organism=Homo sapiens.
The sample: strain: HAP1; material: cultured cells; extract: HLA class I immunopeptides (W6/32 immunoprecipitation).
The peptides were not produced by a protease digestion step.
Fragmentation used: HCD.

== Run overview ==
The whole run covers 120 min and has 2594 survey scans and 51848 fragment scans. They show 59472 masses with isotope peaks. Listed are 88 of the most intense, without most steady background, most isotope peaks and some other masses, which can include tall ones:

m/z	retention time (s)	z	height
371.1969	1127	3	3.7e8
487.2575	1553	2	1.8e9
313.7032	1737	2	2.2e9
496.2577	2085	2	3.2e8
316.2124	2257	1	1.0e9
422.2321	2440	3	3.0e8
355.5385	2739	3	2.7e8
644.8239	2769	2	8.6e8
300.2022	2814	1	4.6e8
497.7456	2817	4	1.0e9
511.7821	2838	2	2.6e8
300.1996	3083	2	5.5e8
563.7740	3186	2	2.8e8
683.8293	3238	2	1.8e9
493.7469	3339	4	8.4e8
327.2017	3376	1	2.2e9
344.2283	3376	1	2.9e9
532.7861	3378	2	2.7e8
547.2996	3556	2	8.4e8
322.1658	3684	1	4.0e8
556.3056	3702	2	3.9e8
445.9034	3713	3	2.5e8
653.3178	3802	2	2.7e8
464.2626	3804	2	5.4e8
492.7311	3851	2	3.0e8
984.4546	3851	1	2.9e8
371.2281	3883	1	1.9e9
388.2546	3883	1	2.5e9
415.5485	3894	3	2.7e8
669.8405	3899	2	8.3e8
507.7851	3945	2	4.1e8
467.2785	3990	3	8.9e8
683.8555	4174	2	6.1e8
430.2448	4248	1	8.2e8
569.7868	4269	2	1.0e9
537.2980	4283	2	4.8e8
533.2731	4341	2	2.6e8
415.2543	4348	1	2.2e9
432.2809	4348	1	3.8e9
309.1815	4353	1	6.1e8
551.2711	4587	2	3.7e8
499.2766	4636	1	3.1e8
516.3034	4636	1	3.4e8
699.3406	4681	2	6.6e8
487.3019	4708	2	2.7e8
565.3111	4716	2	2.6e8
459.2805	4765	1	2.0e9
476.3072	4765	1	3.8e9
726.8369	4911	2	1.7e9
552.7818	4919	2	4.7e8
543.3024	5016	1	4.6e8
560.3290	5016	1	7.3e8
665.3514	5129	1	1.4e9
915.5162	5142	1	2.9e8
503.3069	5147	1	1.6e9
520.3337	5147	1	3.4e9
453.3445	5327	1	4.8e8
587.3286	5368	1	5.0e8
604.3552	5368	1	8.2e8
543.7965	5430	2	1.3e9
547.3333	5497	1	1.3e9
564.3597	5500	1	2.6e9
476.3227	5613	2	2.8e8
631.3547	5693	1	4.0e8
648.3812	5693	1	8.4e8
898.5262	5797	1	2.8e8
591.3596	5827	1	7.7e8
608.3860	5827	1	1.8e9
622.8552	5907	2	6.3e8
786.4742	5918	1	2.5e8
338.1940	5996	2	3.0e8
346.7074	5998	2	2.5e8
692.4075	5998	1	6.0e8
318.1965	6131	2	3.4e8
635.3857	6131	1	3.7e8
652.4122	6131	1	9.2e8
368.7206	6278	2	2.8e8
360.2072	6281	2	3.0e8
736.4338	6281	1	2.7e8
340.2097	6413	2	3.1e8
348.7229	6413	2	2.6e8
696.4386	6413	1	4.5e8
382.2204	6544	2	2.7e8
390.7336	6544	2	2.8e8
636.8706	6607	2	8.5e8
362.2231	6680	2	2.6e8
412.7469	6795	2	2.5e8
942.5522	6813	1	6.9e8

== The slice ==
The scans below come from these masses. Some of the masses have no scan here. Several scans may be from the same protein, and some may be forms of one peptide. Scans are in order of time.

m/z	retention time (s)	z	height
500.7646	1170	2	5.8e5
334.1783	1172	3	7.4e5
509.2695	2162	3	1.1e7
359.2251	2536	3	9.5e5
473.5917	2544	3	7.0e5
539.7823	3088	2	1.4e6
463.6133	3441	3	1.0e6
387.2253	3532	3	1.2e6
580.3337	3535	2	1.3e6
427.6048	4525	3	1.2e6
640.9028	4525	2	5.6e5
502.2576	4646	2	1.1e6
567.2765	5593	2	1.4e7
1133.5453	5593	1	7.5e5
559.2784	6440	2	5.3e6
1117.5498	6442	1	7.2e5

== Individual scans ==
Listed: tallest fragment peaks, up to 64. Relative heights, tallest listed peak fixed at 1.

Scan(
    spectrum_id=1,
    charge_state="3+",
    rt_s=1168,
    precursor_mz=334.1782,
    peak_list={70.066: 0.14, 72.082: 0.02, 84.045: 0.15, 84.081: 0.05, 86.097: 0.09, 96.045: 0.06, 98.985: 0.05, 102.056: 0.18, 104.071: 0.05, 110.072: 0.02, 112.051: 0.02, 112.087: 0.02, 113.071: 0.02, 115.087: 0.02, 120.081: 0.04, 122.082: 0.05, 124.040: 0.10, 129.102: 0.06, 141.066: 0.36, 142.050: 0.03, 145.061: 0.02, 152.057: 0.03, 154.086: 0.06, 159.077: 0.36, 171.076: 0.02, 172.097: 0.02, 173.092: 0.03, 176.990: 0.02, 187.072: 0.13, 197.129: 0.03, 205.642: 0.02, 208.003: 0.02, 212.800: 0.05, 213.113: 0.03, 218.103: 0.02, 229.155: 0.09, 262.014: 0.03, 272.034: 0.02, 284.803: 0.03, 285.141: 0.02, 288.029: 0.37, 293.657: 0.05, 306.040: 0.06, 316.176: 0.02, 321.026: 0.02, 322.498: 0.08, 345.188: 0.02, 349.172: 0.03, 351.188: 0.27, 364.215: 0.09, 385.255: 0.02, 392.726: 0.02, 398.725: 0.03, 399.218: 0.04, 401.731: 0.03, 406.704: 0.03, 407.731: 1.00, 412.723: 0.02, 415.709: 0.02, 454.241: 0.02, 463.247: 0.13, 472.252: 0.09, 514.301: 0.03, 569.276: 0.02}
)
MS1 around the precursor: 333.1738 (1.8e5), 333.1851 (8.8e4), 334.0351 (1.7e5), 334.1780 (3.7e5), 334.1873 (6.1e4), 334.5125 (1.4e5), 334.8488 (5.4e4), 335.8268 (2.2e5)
Possible peptides: {"GESGRERPL": 0.95}
Protein: Ubiquitin carboxyl-terminal hydrolase 11 (USP11, P51784)
Explained peaks: 70.066: P immonium | 84.045: E-H2O immonium | 86.097: L/I immonium | 102.056: E immonium | 112.087: R-NH3 immonium | 145.061: internal SG | 159.077: a2 | 187.072: b2 | 229.155: y2 | 364.215: y6++ | 385.255: y3 | 398.725: y7-H2O++ | 399.218: y7-NH3++ | 407.731: y7++ | 463.247: y8-H2O++ | 472.252: y8++ | 514.301: y4

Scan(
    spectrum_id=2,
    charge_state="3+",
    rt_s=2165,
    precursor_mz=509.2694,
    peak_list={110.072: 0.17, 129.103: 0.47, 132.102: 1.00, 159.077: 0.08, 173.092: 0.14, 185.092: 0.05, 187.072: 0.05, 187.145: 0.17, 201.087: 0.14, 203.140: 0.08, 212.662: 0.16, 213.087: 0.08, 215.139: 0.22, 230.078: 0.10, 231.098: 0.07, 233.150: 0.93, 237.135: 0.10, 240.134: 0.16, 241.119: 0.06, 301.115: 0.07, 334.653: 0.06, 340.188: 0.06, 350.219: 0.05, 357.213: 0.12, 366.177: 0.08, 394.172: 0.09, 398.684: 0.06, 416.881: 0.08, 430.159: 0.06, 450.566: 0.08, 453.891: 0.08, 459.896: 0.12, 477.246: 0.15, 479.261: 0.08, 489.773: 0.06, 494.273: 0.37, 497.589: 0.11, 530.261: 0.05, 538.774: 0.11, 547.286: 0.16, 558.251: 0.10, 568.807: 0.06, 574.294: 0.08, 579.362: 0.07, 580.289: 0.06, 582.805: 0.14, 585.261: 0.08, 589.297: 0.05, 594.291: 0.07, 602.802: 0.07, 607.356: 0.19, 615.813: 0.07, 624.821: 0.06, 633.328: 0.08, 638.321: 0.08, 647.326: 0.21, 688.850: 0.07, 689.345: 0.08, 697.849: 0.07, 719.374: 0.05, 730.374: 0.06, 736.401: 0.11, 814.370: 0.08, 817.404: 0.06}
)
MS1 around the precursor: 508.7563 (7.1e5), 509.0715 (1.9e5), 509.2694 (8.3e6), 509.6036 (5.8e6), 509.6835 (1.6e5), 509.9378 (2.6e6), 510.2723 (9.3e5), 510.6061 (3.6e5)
Possible peptides: {"KEVHIEKNDAETL": 0.99}
Protein: Condensin complex subunit 3 (NCAPG, Q9BPX3)
Explained peaks: 110.072: H immonium | 132.102: y1 | 159.077: internal DA-CO | 173.092: internal AE-CO | 187.072: internal DA | 201.087: internal AE | 213.087: internal ET-H2O | 215.139: y2-H2O | 230.078: internal ND | 231.098: internal ET | 233.150: y2 | 237.135: internal VH | 240.134: b2-H2O | 241.119: b2-NH3 | 301.115: internal NDA | 340.188: b3-NH3 | 350.219: internal VHI | 357.213: b3 | 366.177: internal EVH | 430.159: internal NDAE | 477.246: b4-NH3 | 479.261: internal EVHI | 489.773: b8++ | 494.273: b4 | 538.774: b9-NH3++ | 547.286: b9++ | 574.294: b10-NH3++ | 579.362: a5 | 582.805: b10++ | 607.356: b5 | 638.321: b11-H2O++ | 647.326: b11++ | 688.850: b12-H2O++ | 697.849: b12++ | 719.374: b6-NH3 | 736.401: b6

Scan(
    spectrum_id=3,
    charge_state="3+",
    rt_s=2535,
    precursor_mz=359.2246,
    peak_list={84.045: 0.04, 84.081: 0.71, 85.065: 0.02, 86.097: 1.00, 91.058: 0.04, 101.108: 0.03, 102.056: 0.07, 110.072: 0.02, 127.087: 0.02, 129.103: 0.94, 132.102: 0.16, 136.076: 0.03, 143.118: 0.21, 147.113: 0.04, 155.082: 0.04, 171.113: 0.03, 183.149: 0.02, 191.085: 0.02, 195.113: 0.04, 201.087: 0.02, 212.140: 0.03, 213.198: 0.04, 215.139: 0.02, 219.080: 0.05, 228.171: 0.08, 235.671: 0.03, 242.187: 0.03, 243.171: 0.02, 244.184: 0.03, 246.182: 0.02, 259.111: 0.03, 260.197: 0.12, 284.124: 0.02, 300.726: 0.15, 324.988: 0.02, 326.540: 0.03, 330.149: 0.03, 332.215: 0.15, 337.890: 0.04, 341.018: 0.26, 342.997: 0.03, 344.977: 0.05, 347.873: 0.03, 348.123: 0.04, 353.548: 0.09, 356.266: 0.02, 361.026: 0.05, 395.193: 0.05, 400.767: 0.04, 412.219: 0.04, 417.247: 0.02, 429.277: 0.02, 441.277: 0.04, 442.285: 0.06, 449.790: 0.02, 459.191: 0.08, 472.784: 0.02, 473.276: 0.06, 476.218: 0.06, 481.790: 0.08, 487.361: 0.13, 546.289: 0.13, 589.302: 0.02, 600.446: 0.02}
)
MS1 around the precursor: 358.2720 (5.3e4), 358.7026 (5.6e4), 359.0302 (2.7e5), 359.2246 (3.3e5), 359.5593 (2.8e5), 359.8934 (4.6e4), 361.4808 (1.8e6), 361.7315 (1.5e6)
Possible peptides: {"KM(ox)AEIKVKL": 0.99}
Protein: Condensin complex subunit 3 (NCAPG, Q9BPX3)
Explained peaks: 84.045: E-H2O immonium | 84.081: K-NH3 immonium | 86.097: L/I immonium | 101.108: a1 | 102.056: E immonium | 132.102: y1 | 212.140: b2-CH4SO | 235.671: y4-NH3++ | 242.187: y2-H2O | 243.171: y2-NH3 | 244.184: y4++ | 259.111: b2-NH3 | 260.197: y2 | 300.726: y5++ | 330.149: b3-NH3 | 337.890: p-CH4SO+++ | 348.123: internal M(ox)AE | 353.548: p-NH3+++ | 356.266: internal KVK | 400.767: y7++ | 412.219: b4-CH4SO | 459.191: b4-NH3 | 472.784: b8++ | 476.218: b4 | 487.361: y4 | 589.302: b5 | 600.446: y5

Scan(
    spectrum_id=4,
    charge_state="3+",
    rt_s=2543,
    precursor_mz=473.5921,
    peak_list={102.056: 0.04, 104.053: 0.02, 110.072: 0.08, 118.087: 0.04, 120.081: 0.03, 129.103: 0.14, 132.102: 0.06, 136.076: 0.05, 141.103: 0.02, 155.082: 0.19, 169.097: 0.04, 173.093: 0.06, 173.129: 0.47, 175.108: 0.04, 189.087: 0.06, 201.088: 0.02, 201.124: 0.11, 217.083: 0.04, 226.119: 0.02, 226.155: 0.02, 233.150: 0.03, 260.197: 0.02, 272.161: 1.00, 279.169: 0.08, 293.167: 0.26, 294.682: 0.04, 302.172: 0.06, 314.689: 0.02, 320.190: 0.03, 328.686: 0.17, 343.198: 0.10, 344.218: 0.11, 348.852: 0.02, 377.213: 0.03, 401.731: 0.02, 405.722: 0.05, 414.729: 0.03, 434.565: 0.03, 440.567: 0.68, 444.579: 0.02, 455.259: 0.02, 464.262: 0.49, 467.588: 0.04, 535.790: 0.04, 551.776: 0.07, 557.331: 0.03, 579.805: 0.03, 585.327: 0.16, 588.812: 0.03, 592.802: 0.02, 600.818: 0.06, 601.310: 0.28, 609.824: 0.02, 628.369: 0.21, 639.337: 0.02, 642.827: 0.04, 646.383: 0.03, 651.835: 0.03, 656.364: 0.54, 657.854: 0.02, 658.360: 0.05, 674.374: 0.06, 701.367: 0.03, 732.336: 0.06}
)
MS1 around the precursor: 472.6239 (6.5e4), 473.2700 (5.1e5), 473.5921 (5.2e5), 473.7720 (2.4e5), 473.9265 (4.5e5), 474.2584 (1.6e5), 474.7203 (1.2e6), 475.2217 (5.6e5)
Possible peptides: {"SLMERDRRISGV": 0.70}
Protein: NADH dehydrogenase [ubiquinone] 1 alpha subcomplex subunit 1 (NDUFA1, O15239), if the peptide is right
Explained peaks: 102.056: E immonium | 104.053: M immonium | 118.087: y1 | 173.129: a2 | 175.108: y2 | 201.124: b2 | 344.218: y6++ | 401.731: y7++ | 444.579: y11+++ | 467.588: p-H2O+++ | 535.790: y9-NH3++ | 600.818: y10-H2O++ | 601.310: y10-NH3++ | 609.824: y10++ | 642.827: b11-NH3++ | 657.854: y11-NH3++ | 732.336: b6

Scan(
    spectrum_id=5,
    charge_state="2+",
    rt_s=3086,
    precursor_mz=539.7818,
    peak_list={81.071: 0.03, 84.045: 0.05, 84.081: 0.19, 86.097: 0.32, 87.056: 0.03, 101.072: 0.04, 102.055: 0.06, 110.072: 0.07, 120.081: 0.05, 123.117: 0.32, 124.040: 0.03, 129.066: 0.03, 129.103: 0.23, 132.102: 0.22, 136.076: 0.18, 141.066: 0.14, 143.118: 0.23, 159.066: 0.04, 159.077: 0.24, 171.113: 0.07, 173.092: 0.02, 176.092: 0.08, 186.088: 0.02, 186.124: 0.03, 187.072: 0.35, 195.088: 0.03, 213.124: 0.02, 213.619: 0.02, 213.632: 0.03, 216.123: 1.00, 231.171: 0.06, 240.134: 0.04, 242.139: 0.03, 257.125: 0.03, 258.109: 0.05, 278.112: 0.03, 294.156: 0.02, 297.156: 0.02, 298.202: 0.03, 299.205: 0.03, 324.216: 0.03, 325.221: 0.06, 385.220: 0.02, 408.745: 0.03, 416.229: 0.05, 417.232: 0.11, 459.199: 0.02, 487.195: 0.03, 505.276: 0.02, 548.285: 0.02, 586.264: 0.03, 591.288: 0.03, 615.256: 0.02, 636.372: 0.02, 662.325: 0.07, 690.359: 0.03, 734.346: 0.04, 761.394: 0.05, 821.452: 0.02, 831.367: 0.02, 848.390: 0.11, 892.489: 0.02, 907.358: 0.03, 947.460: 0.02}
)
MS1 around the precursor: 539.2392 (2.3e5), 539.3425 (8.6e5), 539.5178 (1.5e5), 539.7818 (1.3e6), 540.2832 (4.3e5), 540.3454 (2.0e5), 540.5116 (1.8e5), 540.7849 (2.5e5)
Possible peptides: {"GEAGQKYNVL": 0.99}
Protein: Mediator of RNA polymerase II transcription subunit 13 (MED13, Q9UHV7)
Explained peaks: 84.045: E-H2O immonium | 84.081: K-NH3 immonium | 86.097: L/I immonium | 87.056: N immonium | 101.072: Q immonium | 102.055: E immonium | 132.102: y1 | 136.076: Y immonium | 159.077: a2 | 187.072: b2 | 231.171: y2 | 257.125: internal AGQ | 258.109: b3 | 385.220: internal AGQK | 505.276: internal KYNV | 636.372: y5 | 734.346: b7 | 821.452: y7 | 831.367: b8-NH3 | 848.390: b8 | 892.489: y8 | 947.460: b9

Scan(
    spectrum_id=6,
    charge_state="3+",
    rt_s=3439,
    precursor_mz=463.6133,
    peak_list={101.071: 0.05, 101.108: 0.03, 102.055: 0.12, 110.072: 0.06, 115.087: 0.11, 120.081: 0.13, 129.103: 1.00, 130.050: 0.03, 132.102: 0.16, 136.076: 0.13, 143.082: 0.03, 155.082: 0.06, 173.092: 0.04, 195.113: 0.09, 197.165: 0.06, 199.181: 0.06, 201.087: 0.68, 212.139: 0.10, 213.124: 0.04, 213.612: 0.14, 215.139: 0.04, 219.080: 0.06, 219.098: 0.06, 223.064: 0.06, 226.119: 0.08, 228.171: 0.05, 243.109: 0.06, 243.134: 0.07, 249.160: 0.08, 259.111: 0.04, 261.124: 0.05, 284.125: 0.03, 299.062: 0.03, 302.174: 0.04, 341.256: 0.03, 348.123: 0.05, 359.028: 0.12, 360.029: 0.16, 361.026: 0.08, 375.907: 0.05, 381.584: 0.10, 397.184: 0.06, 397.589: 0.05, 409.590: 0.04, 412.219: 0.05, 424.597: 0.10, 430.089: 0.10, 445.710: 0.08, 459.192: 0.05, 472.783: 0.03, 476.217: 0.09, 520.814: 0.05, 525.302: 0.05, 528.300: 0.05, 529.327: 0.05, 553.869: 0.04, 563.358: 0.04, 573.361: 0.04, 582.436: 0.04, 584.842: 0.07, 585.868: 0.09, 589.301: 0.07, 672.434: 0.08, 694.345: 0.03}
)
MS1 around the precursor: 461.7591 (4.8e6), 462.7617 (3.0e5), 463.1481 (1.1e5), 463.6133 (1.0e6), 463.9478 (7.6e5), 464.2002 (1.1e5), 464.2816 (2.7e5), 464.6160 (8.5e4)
Compared with scan 3, the neutral mass is about 313.17 Da heavier. Shared peaks include scan 3's b4, b5 and b8++. Shifted by that mass: that scan's y2 to 573.361 (y5 here).
Possible peptides: {"KM(ox)AEIKVKLIEA": 0.99}
Protein: Condensin complex subunit 3 (NCAPG, Q9BPX3)
Explained peaks: 101.108: a1 | 102.055: E immonium | 201.087: y2-H2O | 212.139: b2-CH4SO | 219.098: y2 | 259.111: b2-NH3 | 341.256: internal IKV | 348.123: internal M(ox)AE | 412.219: b4-CH4SO | 459.192: b4-NH3 | 472.783: b8++ | 476.217: b4 | 520.814: b9-NH3++ | 525.302: b5-CH4SO | 529.327: b9++ | 573.361: y5 | 585.868: b10++ | 589.301: b5 | 672.434: y6

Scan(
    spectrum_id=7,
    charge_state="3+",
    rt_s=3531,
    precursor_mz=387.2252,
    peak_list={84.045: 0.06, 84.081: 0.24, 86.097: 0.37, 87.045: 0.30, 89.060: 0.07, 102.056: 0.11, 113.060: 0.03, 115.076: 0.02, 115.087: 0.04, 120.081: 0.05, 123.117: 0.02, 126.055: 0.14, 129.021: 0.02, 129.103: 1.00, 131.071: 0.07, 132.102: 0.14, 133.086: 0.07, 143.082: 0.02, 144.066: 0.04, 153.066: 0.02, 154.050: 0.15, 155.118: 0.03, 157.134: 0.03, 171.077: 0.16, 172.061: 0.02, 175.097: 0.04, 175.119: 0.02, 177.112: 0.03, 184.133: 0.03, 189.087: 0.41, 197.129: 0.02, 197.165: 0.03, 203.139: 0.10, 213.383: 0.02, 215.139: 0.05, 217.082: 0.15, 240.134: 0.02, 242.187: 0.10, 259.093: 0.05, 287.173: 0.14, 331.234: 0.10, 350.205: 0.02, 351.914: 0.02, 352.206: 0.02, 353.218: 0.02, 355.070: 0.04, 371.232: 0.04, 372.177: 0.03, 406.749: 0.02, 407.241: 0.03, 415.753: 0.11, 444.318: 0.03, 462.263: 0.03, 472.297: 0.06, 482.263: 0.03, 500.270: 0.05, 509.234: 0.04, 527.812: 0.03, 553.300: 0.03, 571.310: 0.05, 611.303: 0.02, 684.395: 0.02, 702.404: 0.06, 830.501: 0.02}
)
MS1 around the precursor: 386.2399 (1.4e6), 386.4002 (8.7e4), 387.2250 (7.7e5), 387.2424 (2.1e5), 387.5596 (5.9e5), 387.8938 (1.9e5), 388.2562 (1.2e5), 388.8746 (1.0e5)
Possible peptides: {"SELKEEIKAL": 0.99}
Protein: Condensin complex subunit 3 (NCAPG, Q9BPX3)
Explained peaks: 84.045: E-H2O immonium | 84.081: K-NH3 immonium | 86.097: L/I immonium | 102.056: E immonium | 132.102: y1 | 189.087: a2 | 203.139: y2 | 217.082: b2 | 331.234: y3 | 353.218: internal ELK-H2O | 371.232: internal ELK | 372.177: internal EEI | 406.749: y7-H2O++ | 407.241: y7-NH3++ | 415.753: y7++ | 444.318: y4 | 472.297: y8++ | 500.270: internal ELKE | 527.812: y9-H2O++ | 684.395: y6-H2O | 702.404: y6 | 830.501: y7

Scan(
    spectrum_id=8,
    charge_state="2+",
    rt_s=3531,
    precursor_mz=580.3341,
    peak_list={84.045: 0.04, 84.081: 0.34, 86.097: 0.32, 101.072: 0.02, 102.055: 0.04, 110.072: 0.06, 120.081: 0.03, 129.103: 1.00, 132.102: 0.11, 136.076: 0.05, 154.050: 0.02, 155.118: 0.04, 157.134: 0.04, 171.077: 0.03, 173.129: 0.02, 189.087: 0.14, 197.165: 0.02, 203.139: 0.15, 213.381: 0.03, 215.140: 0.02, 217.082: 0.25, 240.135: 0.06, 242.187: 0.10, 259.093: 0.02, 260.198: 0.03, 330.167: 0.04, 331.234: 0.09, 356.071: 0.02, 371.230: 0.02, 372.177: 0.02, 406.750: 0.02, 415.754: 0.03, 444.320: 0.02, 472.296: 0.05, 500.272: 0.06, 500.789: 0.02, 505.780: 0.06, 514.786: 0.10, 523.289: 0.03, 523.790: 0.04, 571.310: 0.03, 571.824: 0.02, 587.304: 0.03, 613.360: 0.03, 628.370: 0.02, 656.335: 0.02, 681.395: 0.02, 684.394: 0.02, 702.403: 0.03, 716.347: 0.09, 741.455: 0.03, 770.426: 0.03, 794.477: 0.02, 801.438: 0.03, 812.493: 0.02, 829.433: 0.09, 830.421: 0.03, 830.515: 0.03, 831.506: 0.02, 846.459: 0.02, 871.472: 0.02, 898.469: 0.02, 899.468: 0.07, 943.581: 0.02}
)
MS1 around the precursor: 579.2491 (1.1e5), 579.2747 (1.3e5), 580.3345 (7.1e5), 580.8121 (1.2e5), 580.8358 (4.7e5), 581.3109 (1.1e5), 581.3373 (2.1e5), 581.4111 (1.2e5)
Same neutral mass as scan 7, in a different charge state and at about the same time. The peaks in common include scan 7's b2, y1, y2, y3, y4, y6, y7++ and y8++.
Possible peptides: {"SELKEEIKAL": 0.99}
Protein: Condensin complex subunit 3 (NCAPG, Q9BPX3)
Explained peaks: 84.045: E-H2O immonium | 84.081: K-NH3 immonium | 86.097: L/I immonium | 102.055: E immonium | 132.102: y1 | 189.087: a2 | 203.139: y2 | 217.082: b2 | 330.167: b3 | 331.234: y3 | 371.230: internal ELK | 372.177: internal EEI | 406.750: y7-H2O++ | 415.754: y7++ | 444.320: y4 | 472.296: y8++ | 500.272: internal ELKE | 505.780: b9-H2O++ | 514.786: b9++ | 571.824: p-NH3++ | 587.304: b5 | 684.394: y6-H2O | 702.403: y6 | 716.347: b6 | 801.438: a7 | 812.493: y7-H2O | 829.433: b7 | 943.581: y8

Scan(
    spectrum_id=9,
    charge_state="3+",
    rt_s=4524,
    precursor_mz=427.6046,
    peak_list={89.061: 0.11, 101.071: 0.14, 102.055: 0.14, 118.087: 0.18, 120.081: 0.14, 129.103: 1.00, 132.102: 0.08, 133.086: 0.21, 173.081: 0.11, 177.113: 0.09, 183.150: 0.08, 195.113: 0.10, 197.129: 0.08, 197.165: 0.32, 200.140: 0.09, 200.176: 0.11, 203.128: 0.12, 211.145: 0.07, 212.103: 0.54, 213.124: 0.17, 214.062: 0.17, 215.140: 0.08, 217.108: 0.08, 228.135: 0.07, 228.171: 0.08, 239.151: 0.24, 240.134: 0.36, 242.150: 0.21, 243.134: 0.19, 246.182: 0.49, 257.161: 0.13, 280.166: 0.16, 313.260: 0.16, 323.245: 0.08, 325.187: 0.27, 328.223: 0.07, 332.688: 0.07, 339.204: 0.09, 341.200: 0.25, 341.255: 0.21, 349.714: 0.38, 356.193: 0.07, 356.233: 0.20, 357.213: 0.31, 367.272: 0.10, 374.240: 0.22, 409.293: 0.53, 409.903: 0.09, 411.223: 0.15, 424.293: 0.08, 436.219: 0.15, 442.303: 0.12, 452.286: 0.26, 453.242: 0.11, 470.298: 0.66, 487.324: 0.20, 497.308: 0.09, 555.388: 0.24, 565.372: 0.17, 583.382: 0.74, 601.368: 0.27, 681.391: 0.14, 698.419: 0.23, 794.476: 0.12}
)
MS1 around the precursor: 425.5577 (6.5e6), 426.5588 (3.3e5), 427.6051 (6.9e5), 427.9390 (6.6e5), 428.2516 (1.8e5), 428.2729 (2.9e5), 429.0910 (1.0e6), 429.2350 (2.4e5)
Possible peptides: {"KVIELPNIQKV": 0.99}
Protein: Ubiquitin carboxyl-terminal hydrolase 11 (USP11, P51784)
Explained peaks: 101.071: Q immonium | 102.055: E immonium | 118.087: y1 | 200.140: internal NI-CO | 200.176: a2 | 211.145: b2-NH3 | 212.103: internal PN | 215.140: internal IE-CO | 228.135: internal NI | 228.171: b2 | 242.150: internal IQ | 243.134: internal IE | 246.182: y2 | 257.161: internal QK | 313.260: a3 | 323.245: b3-H2O | 325.187: internal LPN | 341.200: y6-NH3++ | 341.255: b3 | 349.714: y6++ | 356.193: internal NIQ | 357.213: y3-NH3 | 374.240: y3 | 442.303: a4 | 452.286: b4-H2O | 470.298: b4 | 487.324: y4 | 555.388: a5 | 565.372: b5-H2O | 583.382: b5 | 601.368: y5 | 681.391: y6-NH3 | 698.419: y6 | 794.476: b7

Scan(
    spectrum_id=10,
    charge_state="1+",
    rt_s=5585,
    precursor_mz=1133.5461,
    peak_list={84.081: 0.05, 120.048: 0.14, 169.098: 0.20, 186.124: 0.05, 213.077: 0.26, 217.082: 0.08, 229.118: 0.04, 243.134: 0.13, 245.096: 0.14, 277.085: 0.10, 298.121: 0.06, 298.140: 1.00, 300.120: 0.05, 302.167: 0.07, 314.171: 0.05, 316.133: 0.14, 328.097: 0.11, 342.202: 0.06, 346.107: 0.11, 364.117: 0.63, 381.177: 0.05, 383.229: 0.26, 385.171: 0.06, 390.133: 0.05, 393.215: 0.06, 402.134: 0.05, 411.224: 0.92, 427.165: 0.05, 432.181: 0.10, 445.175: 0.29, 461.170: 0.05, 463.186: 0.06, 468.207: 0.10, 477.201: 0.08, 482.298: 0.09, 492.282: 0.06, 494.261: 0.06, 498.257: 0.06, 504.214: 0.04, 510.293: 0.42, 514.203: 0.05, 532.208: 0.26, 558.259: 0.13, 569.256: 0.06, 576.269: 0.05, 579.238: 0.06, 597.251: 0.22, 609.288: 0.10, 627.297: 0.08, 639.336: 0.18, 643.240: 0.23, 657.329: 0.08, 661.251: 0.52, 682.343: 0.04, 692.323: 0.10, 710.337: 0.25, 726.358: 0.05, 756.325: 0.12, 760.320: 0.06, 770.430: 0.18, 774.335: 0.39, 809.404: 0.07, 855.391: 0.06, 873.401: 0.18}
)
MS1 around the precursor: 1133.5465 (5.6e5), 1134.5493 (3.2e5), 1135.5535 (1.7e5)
Possible peptides: {"SEM(ox)PAEIVEL": 0.99}
Protein: Transcriptional repressor protein YY1 (YY1, P25490)
Explained peaks: 217.082: b2 | 243.134: y2-H2O | 298.140: internal PAE | 300.120: b3-CH4SO | 314.171: internal AEI | 316.133: internal M(ox)PA | 342.202: y3-H2O | 364.117: b3 | 411.224: internal PAEI | 445.175: internal EM(ox)PA | 461.170: b4 | 468.207: b5-CH4SO | 504.214: a5 | 510.293: internal PAEIV | 532.208: b5 | 597.251: b6-CH4SO | 639.336: internal PAEIVE | 643.240: b6-H2O | 661.251: b6 | 710.337: b7-CH4SO | 756.325: b7-H2O | 770.430: y7 | 774.335: b7 | 809.404: b8-CH4SO | 855.391: b8-H2O | 873.401: b8

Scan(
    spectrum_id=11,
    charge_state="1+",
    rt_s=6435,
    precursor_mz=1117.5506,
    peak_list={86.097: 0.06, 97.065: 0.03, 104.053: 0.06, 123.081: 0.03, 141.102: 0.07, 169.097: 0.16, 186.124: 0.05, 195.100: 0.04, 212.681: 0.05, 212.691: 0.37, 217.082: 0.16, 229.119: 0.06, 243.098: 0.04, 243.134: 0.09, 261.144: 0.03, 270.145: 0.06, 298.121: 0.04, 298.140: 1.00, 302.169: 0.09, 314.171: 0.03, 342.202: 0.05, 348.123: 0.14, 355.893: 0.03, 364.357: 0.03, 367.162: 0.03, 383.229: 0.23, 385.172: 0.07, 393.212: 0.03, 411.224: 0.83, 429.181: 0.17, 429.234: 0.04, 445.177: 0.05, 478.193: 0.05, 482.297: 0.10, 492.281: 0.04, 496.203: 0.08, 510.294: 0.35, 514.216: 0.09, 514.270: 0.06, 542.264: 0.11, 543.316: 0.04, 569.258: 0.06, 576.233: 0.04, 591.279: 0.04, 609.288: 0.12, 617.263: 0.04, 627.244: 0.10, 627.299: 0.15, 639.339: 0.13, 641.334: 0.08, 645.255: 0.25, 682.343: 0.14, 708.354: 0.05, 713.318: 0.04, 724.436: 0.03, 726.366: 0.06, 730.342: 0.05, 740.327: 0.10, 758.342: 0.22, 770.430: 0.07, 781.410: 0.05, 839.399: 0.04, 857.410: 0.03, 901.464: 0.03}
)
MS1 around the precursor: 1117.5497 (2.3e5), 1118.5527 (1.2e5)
Against scan 10, the neutral mass is about 16.00 Da lighter. The peaks in common include that scan's b2 and y7. Moved by the same mass: that scan's b3 to 348.123, b4 to 445.177, b6 to 645.255, b7 to 758.342, b8 to 857.410.
Possible peptides: {"SEMPAEIVEL": 0.99}
Protein: Transcriptional repressor protein YY1 (YY1, P25490)
Explained peaks: 86.097: L/I immonium | 104.053: M immonium | 217.082: b2 | 243.134: y2-H2O | 261.144: y2 | 342.202: y3-H2O | 348.123: b3 | 445.177: b4 | 617.263: a6 | 627.244: b6-H2O | 645.255: b6 | 730.342: a7 | 740.327: b7-H2O | 758.342: b7 | 770.430: y7 | 839.399: b8-H2O | 857.410: b8 | 901.464: y8

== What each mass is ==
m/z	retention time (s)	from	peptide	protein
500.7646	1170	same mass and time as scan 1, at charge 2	GESGRERPL	USP11
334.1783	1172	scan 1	GESGRERPL	USP11
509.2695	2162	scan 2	KEVHIEKNDAETL	NCAPG
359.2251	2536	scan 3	KM(ox)AEIKVKL	NCAPG
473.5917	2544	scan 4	SLMERDRRISGV (uncertain)	NDUFA1, if the peptide is right
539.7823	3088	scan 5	GEAGQKYNVL	MED13
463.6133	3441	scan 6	KM(ox)AEIKVKLIEA	NCAPG
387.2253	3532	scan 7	SELKEEIKAL	NCAPG
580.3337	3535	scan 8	SELKEEIKAL	NCAPG
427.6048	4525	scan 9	KVIELPNIQKV	USP11
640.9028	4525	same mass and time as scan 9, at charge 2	KVIELPNIQKV	USP11
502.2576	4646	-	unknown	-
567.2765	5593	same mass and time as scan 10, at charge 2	SEM(ox)PAEIVEL	YY1
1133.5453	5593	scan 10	SEM(ox)PAEIVEL	YY1
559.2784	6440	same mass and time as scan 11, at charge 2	SEMPAEIVEL	YY1
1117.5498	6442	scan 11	SEMPAEIVEL	YY1

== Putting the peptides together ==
- Scans 1 and 9: 2 peptides of Ubiquitin carboxyl-terminal hydrolase 11 (USP11, P51784). These scans cover residues 88-96 and 182-192 of its 963 residues.
- Scans 2, 3, 6, 7 and 8: 4 peptides of Condensin complex subunit 3 (NCAPG, Q9BPX3). These scans cover residues 491-502, 519-528 and 545-557 of its 1015 residues.